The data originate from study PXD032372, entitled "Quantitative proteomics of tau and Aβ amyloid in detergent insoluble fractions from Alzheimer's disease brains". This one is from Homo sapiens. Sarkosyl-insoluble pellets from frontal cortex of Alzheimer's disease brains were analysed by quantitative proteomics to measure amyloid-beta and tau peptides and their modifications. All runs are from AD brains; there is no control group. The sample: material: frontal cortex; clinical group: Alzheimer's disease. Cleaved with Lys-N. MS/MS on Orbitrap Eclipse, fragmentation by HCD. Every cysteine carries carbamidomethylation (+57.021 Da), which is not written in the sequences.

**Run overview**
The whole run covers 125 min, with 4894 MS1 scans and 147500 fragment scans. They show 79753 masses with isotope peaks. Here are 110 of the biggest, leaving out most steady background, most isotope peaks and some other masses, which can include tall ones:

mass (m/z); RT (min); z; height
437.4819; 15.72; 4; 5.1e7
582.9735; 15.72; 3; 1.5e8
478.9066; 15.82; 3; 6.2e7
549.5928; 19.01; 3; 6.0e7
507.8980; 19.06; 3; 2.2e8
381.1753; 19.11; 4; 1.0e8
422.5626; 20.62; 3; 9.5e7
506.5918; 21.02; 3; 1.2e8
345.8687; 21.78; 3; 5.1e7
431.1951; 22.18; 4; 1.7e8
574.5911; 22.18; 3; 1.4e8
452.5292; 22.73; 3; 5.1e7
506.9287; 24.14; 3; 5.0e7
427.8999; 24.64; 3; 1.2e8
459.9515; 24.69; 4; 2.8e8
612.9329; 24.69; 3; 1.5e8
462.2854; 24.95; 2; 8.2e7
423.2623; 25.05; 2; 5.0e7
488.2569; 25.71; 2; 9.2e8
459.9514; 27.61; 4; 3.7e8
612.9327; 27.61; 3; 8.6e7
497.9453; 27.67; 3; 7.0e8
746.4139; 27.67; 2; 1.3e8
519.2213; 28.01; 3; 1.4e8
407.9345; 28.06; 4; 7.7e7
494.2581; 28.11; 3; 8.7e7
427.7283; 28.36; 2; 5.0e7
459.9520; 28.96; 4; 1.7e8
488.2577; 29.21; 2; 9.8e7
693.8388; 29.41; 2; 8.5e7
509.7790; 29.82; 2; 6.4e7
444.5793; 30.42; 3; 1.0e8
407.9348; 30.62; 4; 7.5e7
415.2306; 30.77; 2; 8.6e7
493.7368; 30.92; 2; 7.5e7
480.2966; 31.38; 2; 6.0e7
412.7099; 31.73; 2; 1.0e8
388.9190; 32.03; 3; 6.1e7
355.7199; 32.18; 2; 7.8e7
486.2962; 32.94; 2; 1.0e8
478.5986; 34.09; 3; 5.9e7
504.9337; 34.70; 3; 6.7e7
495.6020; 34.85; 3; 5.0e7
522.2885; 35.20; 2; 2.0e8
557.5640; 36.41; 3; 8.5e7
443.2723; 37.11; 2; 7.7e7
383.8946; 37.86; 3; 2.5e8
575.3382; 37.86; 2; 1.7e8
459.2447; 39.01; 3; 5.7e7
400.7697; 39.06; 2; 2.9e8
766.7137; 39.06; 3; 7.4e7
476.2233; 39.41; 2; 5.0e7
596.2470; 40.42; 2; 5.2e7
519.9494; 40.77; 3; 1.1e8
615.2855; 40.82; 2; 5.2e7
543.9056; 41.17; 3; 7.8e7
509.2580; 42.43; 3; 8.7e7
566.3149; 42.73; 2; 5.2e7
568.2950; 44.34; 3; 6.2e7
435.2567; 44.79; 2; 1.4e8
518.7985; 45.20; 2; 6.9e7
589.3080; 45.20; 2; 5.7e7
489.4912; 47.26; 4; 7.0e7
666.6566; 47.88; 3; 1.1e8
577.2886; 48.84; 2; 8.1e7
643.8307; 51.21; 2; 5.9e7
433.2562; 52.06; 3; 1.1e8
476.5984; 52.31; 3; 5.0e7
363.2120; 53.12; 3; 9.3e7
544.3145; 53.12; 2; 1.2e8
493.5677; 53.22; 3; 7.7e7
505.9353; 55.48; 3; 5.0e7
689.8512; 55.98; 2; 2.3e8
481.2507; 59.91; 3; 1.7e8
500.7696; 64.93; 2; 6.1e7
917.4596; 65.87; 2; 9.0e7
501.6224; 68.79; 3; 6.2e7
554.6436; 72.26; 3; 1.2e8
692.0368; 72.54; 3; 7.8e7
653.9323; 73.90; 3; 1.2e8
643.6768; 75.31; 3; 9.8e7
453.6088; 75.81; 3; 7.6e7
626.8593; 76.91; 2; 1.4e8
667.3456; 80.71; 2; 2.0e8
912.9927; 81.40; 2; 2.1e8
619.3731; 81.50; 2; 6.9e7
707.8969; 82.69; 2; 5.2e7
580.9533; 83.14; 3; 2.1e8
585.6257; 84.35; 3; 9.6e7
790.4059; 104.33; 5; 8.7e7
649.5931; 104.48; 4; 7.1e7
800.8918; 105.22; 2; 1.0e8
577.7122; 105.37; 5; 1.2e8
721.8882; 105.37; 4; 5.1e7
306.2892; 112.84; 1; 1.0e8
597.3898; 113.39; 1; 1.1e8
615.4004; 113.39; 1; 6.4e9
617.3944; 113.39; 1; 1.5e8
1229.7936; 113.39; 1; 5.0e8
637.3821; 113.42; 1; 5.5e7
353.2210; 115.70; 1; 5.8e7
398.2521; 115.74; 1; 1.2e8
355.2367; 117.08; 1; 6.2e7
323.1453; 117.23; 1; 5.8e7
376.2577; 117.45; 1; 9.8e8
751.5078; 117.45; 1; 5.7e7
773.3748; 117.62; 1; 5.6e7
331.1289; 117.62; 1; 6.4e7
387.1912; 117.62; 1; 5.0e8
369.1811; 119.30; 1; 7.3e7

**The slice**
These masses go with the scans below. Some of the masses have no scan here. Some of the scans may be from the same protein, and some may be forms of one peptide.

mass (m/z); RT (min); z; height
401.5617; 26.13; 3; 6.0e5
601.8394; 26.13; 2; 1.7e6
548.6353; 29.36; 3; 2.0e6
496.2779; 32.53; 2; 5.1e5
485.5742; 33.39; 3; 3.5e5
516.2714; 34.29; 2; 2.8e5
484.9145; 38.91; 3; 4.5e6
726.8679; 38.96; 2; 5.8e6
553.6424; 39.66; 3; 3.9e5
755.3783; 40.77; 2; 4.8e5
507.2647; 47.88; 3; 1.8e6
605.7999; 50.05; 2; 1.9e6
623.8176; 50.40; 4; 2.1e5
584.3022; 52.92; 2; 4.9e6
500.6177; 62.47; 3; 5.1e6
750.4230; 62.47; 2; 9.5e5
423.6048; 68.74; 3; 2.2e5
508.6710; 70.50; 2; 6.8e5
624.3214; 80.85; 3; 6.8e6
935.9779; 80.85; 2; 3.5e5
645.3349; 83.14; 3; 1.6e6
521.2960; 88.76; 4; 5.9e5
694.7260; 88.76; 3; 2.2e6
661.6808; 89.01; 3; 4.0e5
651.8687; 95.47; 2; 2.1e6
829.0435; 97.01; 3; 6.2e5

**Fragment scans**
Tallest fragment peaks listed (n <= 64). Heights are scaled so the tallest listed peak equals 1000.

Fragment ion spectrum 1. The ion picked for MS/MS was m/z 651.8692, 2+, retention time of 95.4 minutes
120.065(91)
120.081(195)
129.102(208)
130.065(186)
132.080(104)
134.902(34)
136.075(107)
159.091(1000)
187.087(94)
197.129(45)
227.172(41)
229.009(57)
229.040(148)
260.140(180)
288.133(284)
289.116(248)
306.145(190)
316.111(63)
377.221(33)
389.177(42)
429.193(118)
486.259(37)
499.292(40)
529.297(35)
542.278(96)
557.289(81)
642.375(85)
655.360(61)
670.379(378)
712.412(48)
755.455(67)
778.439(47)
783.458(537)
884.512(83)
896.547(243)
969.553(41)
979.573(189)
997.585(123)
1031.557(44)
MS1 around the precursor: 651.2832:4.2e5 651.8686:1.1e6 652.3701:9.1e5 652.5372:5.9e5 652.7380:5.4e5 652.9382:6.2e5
Best candidate: KIDEAILITWT (confidence 99%)
Protein: Hexokinase-1 (HK1, P19367)
Identified fragments:
159.09  Imm-W
783.46  b7
670.38  b6
288.13  y2-18
896.55  b8
306.15  y2
979.57  b9-18
997.59  b9
120.07  y1
557.29  b5
316.11  int. DEA
389.18  y3-18
499.29  b9(2+)
486.26  b4
529.30  a5

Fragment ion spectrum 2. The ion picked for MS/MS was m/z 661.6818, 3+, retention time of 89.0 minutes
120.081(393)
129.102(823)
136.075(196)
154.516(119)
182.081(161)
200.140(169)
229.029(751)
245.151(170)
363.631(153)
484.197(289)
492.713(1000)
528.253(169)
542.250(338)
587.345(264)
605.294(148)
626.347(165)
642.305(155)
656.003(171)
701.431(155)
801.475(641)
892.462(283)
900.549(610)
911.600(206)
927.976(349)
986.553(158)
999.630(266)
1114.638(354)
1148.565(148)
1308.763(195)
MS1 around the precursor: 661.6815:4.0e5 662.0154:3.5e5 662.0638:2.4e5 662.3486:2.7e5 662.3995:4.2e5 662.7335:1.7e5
Best candidate: KATDCVGHDVVTLLRDAI (confidence 99%)
Protein: Hexokinase-1 (HK1, P19367)
Identified fragments:
492.71  b9(2+)
801.48  y7
900.55  y8
1114.64  y10
927.98  y17(2+)
542.25  b10(2+)
484.20  b9-17(2+)
892.46  y16(2+)
999.63  y9
587.35  y5
656.00  p-17(3+)
200.14  b2
626.35  y11(2+)
642.31  b12(2+)

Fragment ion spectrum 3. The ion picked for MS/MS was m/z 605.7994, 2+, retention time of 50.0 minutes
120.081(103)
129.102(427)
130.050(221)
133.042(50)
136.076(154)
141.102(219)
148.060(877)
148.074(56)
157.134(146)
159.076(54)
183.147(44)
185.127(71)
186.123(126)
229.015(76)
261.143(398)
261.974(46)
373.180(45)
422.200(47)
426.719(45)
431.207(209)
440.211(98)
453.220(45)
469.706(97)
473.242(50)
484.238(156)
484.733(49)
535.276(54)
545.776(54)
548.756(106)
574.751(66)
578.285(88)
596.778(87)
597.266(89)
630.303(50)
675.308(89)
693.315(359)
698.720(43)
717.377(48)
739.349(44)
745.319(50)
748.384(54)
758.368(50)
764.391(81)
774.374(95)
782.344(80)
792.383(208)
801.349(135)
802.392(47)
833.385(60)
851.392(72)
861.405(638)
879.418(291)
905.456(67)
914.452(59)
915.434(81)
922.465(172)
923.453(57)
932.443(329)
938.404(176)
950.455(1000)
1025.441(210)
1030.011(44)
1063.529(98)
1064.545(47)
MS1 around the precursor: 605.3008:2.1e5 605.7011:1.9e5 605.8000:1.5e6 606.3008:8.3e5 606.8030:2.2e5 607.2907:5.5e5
Best candidate: KFNTSDVSAIE (confidence 99%)
Protein: Hexokinase-1 (HK1, P19367)
Identified fragments:
950.46  b9
148.06  y1
861.41  b8-18
261.14  y2
693.32  b6
932.44  b9-18
879.42  b8
130.05  y1-18
431.21  b8-18(2+)
792.38  b7
157.13  int. AI-28
120.08  Imm-F
1063.53  b10
440.21  b8(2+)
774.37  b7-18
675.31  b6-18
578.29  b5
764.39  a7
185.13  int. AI
159.08  int. SA
473.24  b4-18
373.18  b3-17

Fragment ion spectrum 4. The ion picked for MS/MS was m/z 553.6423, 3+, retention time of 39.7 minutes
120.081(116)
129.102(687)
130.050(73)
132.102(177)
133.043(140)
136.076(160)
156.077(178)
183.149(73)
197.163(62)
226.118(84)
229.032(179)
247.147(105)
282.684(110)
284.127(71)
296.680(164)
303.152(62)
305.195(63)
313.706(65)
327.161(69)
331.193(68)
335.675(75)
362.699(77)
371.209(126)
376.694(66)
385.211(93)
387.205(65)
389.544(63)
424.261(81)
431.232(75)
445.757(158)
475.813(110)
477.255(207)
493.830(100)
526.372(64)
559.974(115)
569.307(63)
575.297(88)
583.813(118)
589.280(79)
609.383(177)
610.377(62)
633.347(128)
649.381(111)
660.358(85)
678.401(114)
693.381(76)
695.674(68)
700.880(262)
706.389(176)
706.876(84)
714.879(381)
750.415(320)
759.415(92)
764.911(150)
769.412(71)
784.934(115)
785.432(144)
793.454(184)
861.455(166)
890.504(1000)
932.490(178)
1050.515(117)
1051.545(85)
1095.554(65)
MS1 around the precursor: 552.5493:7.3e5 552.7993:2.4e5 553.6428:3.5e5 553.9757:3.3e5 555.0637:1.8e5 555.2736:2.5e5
Best candidate: KRVPQCPSGRVYVL (confidence 99%)
Protein: Proteasomal ubiquitin receptor ADRM1 (ADRM1, Q16186)
Identified fragments:
890.50  y8
714.88  b12(2+)
477.26  b8(2+)
793.45  y7
609.38  b5
132.10  y1
296.68  b5-17(2+)
136.08  Imm-Y
445.76  y8(2+)
133.04  Imm-C(cam)
633.35  b11(2+)
583.81  b10(2+)
385.21  b6(2+)
575.30  b10-17(2+)
769.41  b6
376.69  b6-17(2+)
305.20  b5(2+)

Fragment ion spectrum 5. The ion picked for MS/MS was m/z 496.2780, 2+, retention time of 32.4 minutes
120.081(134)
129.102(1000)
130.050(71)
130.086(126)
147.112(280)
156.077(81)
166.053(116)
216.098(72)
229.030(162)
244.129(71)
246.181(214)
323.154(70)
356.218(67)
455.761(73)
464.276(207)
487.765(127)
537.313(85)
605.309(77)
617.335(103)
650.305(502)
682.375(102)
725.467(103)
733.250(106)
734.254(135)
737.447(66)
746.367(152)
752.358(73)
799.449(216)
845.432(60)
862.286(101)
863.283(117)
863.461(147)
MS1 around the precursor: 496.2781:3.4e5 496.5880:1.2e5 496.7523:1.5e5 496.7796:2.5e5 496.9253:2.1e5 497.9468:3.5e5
Best candidate: KDM(ox)LLEVK (confidence 99%)
Protein: Hexokinase-1 (HK1, P19367)
Identified fragments:
129.10  y1-18
147.11  y1
799.45  y7-64
246.18  y2
464.28  p-64(2+)
746.37  b6
863.46  y7
487.77  p-17(2+)
130.09  y1-17
617.34  b5
682.38  b6-64
244.13  b2
356.22  int. LLE
845.43  b7

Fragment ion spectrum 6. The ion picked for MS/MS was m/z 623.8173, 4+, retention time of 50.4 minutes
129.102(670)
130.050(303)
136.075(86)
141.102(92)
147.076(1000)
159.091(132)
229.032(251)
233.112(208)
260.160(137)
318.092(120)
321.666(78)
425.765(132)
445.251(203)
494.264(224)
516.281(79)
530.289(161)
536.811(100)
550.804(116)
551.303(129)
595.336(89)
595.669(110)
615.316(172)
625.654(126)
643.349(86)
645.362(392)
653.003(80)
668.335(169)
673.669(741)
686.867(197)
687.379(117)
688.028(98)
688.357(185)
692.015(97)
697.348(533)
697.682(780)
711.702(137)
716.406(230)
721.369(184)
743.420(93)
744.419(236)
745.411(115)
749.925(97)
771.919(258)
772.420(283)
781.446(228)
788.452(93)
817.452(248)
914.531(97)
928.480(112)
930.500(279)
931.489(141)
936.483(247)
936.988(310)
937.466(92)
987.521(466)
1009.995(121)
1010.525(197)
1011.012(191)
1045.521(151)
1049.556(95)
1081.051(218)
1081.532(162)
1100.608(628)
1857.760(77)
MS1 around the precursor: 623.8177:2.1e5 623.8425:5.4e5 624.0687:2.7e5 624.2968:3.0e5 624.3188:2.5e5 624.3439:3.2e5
Best candidate: KTVCGVVSRRAAQLCGAGM(ox)AAVVD (confidence 90%)
Protein: Hexokinase-1 (HK1, P19367)
Identified fragments:
697.68  b20(3+) isotope
673.67  b19(3+)
697.35  b20(3+)
987.52  b9
936.99  b18(2+) isotope
936.48  b18(2+)
744.42  b7
716.41  a7
494.26  b9(2+)
1081.05  b21(2+)
233.11  y2
1045.52  b20(2+)
1010.00  b19(2+)
643.35  b12(2+)

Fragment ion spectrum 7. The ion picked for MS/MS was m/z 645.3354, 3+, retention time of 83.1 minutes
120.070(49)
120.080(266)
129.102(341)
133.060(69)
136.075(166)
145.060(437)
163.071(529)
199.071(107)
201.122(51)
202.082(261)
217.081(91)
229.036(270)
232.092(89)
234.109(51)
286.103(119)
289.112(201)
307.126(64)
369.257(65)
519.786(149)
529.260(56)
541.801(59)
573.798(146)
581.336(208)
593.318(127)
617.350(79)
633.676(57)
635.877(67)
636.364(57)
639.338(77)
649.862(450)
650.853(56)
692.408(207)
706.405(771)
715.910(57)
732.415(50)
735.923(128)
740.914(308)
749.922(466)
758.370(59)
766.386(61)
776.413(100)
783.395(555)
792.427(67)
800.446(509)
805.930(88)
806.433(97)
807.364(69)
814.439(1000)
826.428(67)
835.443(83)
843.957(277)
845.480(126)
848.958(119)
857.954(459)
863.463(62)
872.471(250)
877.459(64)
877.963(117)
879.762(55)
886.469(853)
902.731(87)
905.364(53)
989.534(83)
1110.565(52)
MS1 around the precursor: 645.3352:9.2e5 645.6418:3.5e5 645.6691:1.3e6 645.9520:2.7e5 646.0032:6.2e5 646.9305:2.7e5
Best candidate: RLVPDSDVRFLLSESGSG (confidence 99%)
Protein: Hexokinase-1 (HK1, P19367)
Identified fragments:
814.44  b14(2+)
886.47  b16(2+)
706.41  b12(2+)
783.40  b7
163.07  y2
749.92  b13(2+)
857.95  b15(2+)
649.86  b11(2+)
145.06  y2-18
740.91  b13-18(2+)
120.08  Imm-F
202.08  y3-18
581.34  b5
289.11  y4-18
519.79  b9(2+)
593.32  b10(2+)
848.96  b15-18(2+)
877.96  b16-17(2+)
199.07  int. SE-18
806.43  b14-17(2+) isotope
217.08  int. SE
232.09  int. SGS
805.93  b14-17(2+)
639.34  p-18(3+)
369.26  b3
877.46  b16-18(2+)
307.13  y4
201.12  int. LS

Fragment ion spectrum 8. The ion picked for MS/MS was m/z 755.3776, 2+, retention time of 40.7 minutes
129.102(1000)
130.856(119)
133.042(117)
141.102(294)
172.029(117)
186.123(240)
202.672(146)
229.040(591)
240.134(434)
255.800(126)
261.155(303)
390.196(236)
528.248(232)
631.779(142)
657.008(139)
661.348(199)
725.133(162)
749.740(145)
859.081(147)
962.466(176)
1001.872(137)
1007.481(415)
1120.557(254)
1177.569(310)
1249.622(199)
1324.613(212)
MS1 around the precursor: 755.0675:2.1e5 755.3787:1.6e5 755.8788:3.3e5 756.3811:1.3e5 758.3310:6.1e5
Best candidate: GKFNTSDVSAIEKN (confidence 90%)
Identified fragments:
1007.48  b10
1177.57  y11
261.16  y2
1120.56  b11
186.12  b2
390.20  y3
1324.61  y12
1249.62  b12
661.35  y6
962.47  y9

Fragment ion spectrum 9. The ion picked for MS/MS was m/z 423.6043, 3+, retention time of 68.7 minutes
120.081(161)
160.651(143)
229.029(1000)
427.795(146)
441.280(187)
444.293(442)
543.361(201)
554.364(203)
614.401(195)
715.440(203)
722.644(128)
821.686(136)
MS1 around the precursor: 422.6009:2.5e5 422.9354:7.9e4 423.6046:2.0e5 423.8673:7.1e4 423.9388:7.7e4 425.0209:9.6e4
Best candidate: KGAALITAVGVRL (confidence 90%)
Protein: Hexokinase-1 (HK1, P19367)
Identified fragments:
444.29  y4
554.36  b6
715.44  y7
543.36  y5
614.40  y6
441.28  b5
120.08  b3-18(2+)

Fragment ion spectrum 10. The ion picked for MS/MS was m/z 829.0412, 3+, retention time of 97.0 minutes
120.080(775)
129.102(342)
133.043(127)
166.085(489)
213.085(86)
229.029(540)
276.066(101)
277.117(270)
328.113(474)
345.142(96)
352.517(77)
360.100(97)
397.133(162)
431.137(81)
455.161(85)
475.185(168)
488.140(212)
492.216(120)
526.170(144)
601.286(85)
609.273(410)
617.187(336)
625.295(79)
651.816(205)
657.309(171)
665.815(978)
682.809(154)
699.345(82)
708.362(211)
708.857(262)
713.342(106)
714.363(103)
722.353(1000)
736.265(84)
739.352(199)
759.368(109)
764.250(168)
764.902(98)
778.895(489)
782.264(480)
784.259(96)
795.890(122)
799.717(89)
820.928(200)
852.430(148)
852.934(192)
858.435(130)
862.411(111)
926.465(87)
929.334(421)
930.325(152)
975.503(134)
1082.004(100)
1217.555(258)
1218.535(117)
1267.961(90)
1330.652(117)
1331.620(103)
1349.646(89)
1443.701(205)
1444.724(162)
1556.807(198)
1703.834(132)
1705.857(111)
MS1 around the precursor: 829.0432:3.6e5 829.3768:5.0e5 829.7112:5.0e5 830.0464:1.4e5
Best candidate: KDRTSGNVEDDLIIFPDDCEF (confidence 90%)
Protein: Proteasomal ubiquitin receptor ADRM1 (ADRM1, Q16186)
Identified fragments:
722.35  b13(2+)
665.82  b12(2+)
120.08  Imm-F
166.09  y1
778.90  b14(2+)
782.26  y6
328.11  int. PDD
929.33  y7
609.27  b11(2+)
617.19  int. PDDCE
277.12  y2-18
1217.56  b11
488.14  int. PDDC
1443.70  b13
1556.81  b14
852.93  b15(2+) isotope
657.31  b12-17(2+)
764.25  y6-18
852.43  b15(2+)
1703.83  b15
858.44  b8
133.04  Imm-C(cam)
759.37  b7
713.34  b13-18(2+)
276.07  int. DC
360.10  int. EDD
213.09  int. PD
455.16  y3

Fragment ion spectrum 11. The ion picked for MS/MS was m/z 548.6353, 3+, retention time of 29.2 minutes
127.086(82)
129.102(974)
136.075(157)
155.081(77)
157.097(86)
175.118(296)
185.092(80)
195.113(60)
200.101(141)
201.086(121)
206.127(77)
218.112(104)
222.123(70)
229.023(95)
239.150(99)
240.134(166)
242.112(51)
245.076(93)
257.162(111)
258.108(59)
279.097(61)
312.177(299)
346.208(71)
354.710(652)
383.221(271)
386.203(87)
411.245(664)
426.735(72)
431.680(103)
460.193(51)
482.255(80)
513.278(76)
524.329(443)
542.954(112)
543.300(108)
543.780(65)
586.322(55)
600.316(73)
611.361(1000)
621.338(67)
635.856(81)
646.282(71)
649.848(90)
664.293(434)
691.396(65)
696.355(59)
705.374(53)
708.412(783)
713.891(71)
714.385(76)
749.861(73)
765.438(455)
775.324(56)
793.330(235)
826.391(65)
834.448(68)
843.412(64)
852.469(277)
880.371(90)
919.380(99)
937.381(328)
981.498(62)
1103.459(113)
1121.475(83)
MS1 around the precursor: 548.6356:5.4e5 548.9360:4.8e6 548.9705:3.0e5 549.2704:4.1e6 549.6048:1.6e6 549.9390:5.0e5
Best candidate: KQLEQSEKDLVKQA (confidence 90%)
Protein: Protein RUFY3 (RUFY3, Q7L099)
Identified fragments:
240.13  b2-17
200.10  y2-18
201.09  y2-17
542.95  p-17(3+)
257.16  b2
218.11  y2
239.15  b2-18
649.85  b11(2+)
482.26  b4-17
714.39  b6
600.32  b10(2+)
713.89  b12(2+)
346.21  y3
543.78  b9(2+)
826.39  b7-17
843.41  b7
696.36  b6-18
705.37  b12-17(2+)
Probable second peptide in the scan: KQEYDESGPSIVHR/3 at m/z 548.94, with y1 175.12, y2 312.18, b3 386.20, y3 411.25, y4 524.33, y5 611.36, b5 664.29, y6 708.41, y7 765.44, b6 793.33, y8 852.47, b7 880.37, b10 1121.48

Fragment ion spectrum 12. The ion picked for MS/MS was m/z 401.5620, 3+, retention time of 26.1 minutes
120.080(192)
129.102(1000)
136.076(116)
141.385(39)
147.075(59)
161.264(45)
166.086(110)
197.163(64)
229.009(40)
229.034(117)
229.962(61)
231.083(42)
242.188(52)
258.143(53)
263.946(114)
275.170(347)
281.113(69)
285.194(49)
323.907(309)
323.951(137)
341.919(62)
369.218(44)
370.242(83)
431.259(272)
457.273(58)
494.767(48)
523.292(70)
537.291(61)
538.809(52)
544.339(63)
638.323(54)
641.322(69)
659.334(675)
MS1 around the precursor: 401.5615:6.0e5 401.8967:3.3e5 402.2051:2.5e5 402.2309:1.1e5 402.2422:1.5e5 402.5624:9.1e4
Best candidate: KLQSSDLGVKQ (confidence 99%)
Protein: Protein RUFY3 (RUFY3, Q7L099)
Identified fragments:
659.33  b6
275.17  y2
431.26  y4
370.24  b3
641.32  b6-18
544.34  y5
147.08  y1
457.27  b4
258.14  y2-17
242.19  b2

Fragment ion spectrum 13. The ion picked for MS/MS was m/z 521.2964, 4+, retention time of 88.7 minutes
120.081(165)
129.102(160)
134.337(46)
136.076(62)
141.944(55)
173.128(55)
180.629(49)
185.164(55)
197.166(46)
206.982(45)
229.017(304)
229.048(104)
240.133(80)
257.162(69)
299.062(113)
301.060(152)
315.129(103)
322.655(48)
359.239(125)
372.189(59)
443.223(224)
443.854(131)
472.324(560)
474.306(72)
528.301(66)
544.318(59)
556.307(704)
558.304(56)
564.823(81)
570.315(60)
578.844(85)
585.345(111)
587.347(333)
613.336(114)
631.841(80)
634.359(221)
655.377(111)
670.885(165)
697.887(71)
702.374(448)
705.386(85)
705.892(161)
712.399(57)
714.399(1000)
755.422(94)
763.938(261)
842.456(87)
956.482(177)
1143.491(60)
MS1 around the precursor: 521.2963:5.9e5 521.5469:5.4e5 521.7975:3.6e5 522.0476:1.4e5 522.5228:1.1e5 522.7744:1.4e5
Best candidate: KQDALVSLRQQLDDLRAL (confidence 99%)
Protein: Protein RUFY3 (RUFY3, Q7L099)
Identified fragments:
714.40  y12(2+)
556.31  b5
472.32  y4
702.37  y6
587.35  y5
763.94  y13(2+)
443.22  b4
634.36  b11(2+)
670.89  y11(2+)
120.08  b2-18(2+)
705.89  y12-17(2+)
359.24  y3
655.38  b6
315.13  int. QDA
755.42  y13-17(2+)
705.39  y12-18(2+)
240.13  b2-17
257.16  b2
570.32  y5-17
372.19  b3

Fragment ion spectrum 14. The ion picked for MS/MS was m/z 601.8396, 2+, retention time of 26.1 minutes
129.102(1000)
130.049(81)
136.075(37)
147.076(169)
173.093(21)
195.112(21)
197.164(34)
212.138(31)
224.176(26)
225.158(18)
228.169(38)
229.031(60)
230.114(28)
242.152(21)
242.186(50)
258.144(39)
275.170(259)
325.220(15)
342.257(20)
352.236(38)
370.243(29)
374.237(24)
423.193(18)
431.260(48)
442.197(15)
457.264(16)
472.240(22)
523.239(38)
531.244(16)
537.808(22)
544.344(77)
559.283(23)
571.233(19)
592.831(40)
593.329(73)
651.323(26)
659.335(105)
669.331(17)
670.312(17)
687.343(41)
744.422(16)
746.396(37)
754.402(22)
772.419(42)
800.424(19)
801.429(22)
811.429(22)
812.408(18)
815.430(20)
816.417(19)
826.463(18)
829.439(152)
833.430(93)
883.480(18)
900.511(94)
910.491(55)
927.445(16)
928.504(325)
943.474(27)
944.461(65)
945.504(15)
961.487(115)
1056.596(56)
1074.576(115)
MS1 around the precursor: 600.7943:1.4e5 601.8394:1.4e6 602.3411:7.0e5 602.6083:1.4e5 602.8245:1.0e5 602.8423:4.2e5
Same neutral mass as scan 12, at another charge and at about the same time. Shared peaks include that scan's b2, b3, b6, y1, y2, y4 and y5.
Best candidate: KLQSSDLGVKQ (confidence 99%)
Protein: Protein RUFY3 (RUFY3, Q7L099)
Identified fragments:
928.50  b9
275.17  y2
147.08  y1
829.44  b8
961.49  y9
1074.58  y10
659.34  b6
900.51  a9
833.43  y8
130.05  y1-17
544.34  y5
593.33  p-17(2+)
944.46  y9-17
1056.60  b10
910.49  b9-18
242.19  b2
431.26  y4
772.42  b7
592.83  p-18(2+)
258.14  y2-17
228.17  int. VK
352.24  b3-18
746.40  y7
370.24  b3
943.47  y9-18
224.18  b2-18
374.24  y3
754.40  b7-18
472.24  y9-18(2+)
811.43  b8-18
815.43  y8-18
816.42  y8-17
812.41  b8-17
225.16  b2-17
744.42  a7

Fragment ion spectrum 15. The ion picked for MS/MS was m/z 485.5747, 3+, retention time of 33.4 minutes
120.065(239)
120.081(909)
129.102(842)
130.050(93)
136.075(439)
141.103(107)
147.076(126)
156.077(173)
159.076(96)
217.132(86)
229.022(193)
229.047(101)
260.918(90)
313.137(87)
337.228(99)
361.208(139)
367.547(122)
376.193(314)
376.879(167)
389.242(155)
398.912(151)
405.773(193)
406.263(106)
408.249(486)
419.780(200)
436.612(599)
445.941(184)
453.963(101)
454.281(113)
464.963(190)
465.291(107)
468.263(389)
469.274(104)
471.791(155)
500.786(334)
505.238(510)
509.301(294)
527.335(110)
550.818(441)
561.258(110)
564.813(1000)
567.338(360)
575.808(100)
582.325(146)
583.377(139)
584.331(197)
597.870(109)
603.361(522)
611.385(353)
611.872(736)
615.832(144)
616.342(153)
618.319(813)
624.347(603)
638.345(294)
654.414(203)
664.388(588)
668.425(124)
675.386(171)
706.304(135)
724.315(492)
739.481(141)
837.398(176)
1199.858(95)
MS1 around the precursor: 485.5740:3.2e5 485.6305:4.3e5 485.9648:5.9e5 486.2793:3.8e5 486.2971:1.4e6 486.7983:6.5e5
Best candidate: KEESSYILESNR (confidence 90%)
Protein: Protein RUFY3 (RUFY3, Q7L099)
Identified fragments:
618.32  y5
505.24  y4
724.32  b6
136.08  Imm-Y
376.19  y3
837.40  b7
706.30  b6-18

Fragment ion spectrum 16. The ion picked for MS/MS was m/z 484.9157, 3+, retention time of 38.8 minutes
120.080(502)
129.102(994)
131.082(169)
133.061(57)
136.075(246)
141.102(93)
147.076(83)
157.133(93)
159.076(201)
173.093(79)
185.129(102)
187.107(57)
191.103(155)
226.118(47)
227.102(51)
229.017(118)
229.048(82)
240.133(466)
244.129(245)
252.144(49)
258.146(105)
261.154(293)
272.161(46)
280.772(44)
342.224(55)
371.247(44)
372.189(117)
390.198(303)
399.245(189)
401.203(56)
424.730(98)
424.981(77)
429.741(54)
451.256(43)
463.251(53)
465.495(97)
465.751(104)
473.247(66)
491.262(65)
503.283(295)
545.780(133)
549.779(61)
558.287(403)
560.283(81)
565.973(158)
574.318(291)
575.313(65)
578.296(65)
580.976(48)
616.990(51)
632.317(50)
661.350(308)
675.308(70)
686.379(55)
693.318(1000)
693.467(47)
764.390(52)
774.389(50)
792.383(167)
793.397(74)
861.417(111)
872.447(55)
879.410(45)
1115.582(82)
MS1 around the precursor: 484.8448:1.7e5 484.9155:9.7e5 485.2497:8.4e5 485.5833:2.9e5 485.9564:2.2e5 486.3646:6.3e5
Relative to scan 8, the neutral mass is about 57.02 Da lighter. The peaks in common include scan 8's y2, y3 and y6.
Best candidate: KFNTSDVSAIEKN (confidence 99%)
Protein: Hexokinase-1 (HK1, P19367)
Identified fragments:
693.32  b6
120.08  Imm-F
240.13  int. EK-18
661.35  y6
390.20  y3
503.28  y4
261.15  y2
574.32  y5
244.13  y2-17
159.08  int. SA
131.08  y2(2+)
792.38  b7
372.19  y3-18
861.42  b8-18
258.15  int. EK
185.13  int. AI
157.13  int. AI-28
560.28  b5-18
675.31  b6-18
473.25  b4-18
491.26  b4
578.30  b5
133.06  y1
187.11  int. VS
401.20  int. SAIE
764.39  a7
774.39  b7-18
252.14  y4(2+)
272.16  int. SAI
879.41  b8

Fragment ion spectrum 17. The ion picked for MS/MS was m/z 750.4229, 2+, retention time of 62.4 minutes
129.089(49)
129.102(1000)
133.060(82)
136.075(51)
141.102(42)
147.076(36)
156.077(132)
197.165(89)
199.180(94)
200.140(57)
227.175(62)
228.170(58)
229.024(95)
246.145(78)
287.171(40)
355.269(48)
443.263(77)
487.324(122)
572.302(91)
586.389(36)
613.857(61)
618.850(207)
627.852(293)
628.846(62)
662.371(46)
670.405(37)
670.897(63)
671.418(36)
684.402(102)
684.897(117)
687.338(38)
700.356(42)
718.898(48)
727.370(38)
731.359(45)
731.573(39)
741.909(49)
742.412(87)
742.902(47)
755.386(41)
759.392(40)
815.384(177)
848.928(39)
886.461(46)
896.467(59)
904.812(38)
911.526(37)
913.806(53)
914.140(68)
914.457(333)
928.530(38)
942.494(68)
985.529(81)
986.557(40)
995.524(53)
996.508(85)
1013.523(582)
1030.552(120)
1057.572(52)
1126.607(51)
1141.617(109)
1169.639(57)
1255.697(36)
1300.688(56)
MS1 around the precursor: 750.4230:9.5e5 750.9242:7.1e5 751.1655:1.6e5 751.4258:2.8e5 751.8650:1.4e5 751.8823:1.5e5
Best candidate: KASGVEGADVVKLLN (confidence 99%)
Protein: Hexokinase-1 (HK1, P19367)
Identified fragments:
1013.52  b11
914.46  b10
627.85  b13(2+)
618.85  b13-18(2+)
815.38  b9
487.32  y4
1141.62  b12
684.40  b14(2+)
199.18  int. LL-28
572.30  b6
742.41  p-17(2+) isotope
996.51  b11-17
133.06  y1
985.53  a11
246.15  y2
443.26  b5
227.18  int. LL
228.17  int. VK
200.14  b2
1300.69  y13
995.52  b11-18
1057.57  y10
741.91  p-17(2+)
355.27  int. KLL
886.46  a10
700.36  b8
287.17  b3
928.53  y9
911.53  y9-17
586.39  y5

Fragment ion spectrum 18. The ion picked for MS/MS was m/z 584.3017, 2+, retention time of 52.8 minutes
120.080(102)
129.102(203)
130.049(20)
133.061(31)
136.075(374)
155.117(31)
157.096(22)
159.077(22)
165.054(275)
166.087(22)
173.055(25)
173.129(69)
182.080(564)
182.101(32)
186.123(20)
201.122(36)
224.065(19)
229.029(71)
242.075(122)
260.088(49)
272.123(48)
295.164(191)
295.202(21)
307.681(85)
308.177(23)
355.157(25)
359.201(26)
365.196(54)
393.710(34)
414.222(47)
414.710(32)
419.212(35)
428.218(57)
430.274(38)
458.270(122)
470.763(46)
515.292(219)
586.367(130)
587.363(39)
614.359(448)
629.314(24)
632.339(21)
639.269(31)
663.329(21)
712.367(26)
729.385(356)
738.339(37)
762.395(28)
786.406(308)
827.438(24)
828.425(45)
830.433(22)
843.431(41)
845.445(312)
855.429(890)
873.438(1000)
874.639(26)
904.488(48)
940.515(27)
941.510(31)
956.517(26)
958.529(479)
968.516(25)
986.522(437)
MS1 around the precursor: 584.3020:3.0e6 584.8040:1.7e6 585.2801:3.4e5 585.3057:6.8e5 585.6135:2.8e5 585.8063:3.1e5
Best candidate: RTTVGVDGSLY (confidence 99%)
Protein: Hexokinase-1 (HK1, P19367)
Identified fragments:
873.44  b9
855.43  b9-18
182.08  y1
958.53  a10
614.36  b6
986.52  b10
136.08  Imm-Y
729.39  b7
845.45  a9
786.41  b8
515.29  b5
129.10  int. VG-28
295.16  y2
586.37  a6
242.08  int. DGS-18
458.27  b4
307.68  b6(2+)
173.13  int. TV-28
428.22  b9-18(2+)
365.20  b7(2+)
260.09  int. DGS
272.12  int. GVD
430.27  a4
201.12  int. TV
393.71  b8(2+)
359.20  b3
173.06  int. DG
968.52  b10-18
157.10  int. VG

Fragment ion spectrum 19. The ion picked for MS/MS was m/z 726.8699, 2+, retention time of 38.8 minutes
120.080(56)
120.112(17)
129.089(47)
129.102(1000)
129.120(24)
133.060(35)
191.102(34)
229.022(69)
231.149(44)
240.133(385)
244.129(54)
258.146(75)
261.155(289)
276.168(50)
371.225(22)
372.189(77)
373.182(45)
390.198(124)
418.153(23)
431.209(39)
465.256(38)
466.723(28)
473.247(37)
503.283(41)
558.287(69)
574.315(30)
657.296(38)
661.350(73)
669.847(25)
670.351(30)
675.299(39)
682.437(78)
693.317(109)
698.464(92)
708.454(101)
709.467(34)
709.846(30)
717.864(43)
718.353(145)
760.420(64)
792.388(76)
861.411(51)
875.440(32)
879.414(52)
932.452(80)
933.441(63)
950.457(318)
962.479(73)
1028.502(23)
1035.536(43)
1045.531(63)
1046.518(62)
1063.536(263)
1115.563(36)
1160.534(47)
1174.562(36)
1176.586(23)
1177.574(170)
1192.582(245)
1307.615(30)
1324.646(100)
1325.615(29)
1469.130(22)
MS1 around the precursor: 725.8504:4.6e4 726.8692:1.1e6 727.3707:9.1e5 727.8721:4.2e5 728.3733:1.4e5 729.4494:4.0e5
Same neutral mass as scan 16, in a different charge state and at about the same time. The peaks in common include that scan's b7, b8, y1, y2, y3, y4, y5 and y6.
Best candidate: KFNTSDVSAIEKN (confidence 99%)
Protein: Hexokinase-1 (HK1, P19367)
Identified fragments:
240.13  int. EK-18
950.46  b9
261.16  y2
1063.54  b10
1192.58  b11
1177.57  y11
718.35  p-17(2+)
390.20  y3
693.32  b6
1324.65  y12
932.45  b9-18
372.19  y3-18
792.39  b7
258.15  int. EK
962.48  y9
661.35  y6
760.42  y7
933.44  b9-17
1045.53  b10-18
1046.52  b10-17
120.08  Imm-F
244.13  y2-17
879.41  b8
861.41  b8-18
276.17  b2
1160.53  y11-17
373.18  b3-17
717.86  p-18(2+)
503.28  y4
675.30  b6-18
431.21  b8-18(2+)
473.25  b4-18
1174.56  b11-18
133.06  y1
875.44  y8
574.32  y5
1307.62  y12-17
466.72  b9-18(2+)
418.15  int. NTSD
371.23  int. IEK

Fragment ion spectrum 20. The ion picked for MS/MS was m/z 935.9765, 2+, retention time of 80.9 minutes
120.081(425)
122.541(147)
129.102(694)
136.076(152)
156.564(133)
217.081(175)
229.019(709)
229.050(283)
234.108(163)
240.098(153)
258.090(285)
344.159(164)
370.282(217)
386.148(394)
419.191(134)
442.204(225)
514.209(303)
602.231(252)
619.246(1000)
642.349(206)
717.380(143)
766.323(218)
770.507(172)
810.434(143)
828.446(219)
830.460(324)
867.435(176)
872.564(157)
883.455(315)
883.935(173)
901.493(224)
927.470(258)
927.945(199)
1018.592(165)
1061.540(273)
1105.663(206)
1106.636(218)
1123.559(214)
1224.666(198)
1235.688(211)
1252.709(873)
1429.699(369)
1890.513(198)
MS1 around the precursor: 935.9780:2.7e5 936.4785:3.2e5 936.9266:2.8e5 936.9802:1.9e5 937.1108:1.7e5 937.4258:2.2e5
Best candidate: KKLPVGFTFSFPCQQS (confidence 90%)
Protein: Hexokinase-1 (HK1, P19367)
Identified fragments:
619.25  y5
1252.71  b11
120.08  Imm-F
386.15  int. PCQ
883.46  b15(2+)
514.21  int. PCQQ
258.09  int. PC
927.47  p-17(2+)
602.23  y5-17
766.32  y6
370.28  b3
1235.69  b11-17
217.08  y2-17
770.51  b7
1018.59  b9
344.16  y3-18
234.11  y2
810.43  b14-18(2+)

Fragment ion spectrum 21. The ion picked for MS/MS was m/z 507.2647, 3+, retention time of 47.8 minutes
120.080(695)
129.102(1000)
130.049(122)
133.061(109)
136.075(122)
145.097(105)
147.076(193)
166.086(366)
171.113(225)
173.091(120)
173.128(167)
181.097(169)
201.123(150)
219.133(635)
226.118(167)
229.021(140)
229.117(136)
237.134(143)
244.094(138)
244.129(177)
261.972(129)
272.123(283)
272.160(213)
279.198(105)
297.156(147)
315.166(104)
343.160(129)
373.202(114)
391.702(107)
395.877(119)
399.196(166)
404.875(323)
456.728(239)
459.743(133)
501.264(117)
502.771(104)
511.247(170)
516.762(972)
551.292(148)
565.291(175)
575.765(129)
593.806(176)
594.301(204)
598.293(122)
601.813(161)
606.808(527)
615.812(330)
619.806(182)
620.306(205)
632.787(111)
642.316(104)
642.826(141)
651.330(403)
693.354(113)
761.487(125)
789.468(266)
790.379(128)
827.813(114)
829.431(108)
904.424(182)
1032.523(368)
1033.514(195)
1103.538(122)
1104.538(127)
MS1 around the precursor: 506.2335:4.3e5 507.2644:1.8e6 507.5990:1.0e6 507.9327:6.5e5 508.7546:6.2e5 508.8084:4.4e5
Best candidate: KNGLSRDFNPTATV (confidence 90%)
Protein: Hexokinase-1 (HK1, P19367)
Identified fragments:
516.76  b9(2+)
120.08  Imm-F
219.13  y2
606.81  b11-18(2+)
651.33  b12(2+)
1032.52  b9
615.81  b11(2+)
171.11  int. GL
272.16  y3-18
565.29  b10(2+)
226.12  b2-17
601.81  y11-18(2+)
201.12  y2-18
459.74  b8(2+)
173.09  int. TA
501.26  p-18(3+)
145.10  int. TA-28

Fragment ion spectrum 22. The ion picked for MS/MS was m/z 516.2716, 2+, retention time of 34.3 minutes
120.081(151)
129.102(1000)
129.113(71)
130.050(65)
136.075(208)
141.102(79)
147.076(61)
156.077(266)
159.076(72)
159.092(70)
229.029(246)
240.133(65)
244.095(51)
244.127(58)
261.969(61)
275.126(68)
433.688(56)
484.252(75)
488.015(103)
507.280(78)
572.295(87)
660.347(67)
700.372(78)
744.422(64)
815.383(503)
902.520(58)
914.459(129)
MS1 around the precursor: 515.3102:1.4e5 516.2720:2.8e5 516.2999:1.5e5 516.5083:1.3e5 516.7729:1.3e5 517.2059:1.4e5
Against scan 17, the neutral mass is about 468.30 Da lighter. The peaks in common include scan 17's b6, b8, b9 and b10.
Best candidate: KASGVEGADVV (confidence 90%)
Protein: Hexokinase-1 (HK1, P19367)
Identified fragments:
815.38  b9
914.46  b10
572.30  b6
700.37  b8
244.13  int. SGV
244.10  int. GAD

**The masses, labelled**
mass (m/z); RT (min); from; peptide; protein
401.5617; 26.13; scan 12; KLQSSDLGVKQ; RUFY3
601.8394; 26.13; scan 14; KLQSSDLGVKQ; RUFY3
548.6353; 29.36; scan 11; KQLEQSEKDLVKQA; RUFY3
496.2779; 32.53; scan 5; KDM(ox)LLEVK; HK1
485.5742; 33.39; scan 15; KEESSYILESNR; RUFY3
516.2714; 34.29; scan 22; KASGVEGADVV; HK1
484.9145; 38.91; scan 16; KFNTSDVSAIEKN; HK1
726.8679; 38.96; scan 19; KFNTSDVSAIEKN; HK1
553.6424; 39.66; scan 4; KRVPQCPSGRVYVL; ADRM1
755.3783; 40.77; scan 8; GKFNTSDVSAIEKN; -
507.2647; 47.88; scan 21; KNGLSRDFNPTATV; HK1
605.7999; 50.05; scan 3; KFNTSDVSAIE; HK1
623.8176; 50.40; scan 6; KTVCGVVSRRAAQLCGAGM(ox)AAVVD; HK1
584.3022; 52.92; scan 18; RTTVGVDGSLY; HK1
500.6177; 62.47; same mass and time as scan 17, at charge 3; KASGVEGADVVKLLN; HK1
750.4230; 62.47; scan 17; KASGVEGADVVKLLN; HK1
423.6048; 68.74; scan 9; KGAALITAVGVRL; HK1
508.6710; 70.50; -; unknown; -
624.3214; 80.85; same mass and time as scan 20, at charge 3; KKLPVGFTFSFPCQQS; HK1
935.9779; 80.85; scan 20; KKLPVGFTFSFPCQQS; HK1
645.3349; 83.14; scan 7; RLVPDSDVRFLLSESGSG; HK1
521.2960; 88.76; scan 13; KQDALVSLRQQLDDLRAL; RUFY3
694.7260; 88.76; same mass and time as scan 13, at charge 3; KQDALVSLRQQLDDLRAL; RUFY3
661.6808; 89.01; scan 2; KATDCVGHDVVTLLRDAI; HK1
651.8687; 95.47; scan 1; KIDEAILITWT; HK1
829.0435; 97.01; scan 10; KDRTSGNVEDDLIIFPDDCEF; ADRM1

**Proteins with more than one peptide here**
- Scans 1, 2, 3, 5, 6, 7, 9, 16, 17, 18, 19, 20, 21 and 22: 13 peptides of Hexokinase-1 (HK1, P19367). These scans cover residues 48-61, 146-172, 176-190, 333-345, 407-417, 433-450, 481-488, 624-641, 820-843 and 899-911 of its 917 residues.
- Scans 4 and 10: 2 peptides of Proteasomal ubiquitin receptor ADRM1 (ADRM1, Q16186). These scans cover residues 62-96 of its 407 residues.
- Scans 11, 12, 13, 14 and 15: 4 peptides of Protein RUFY3 (RUFY3, Q7L099). These scans cover residues 317-328, 387-404, 411-421 and 441-454 of its 469 residues.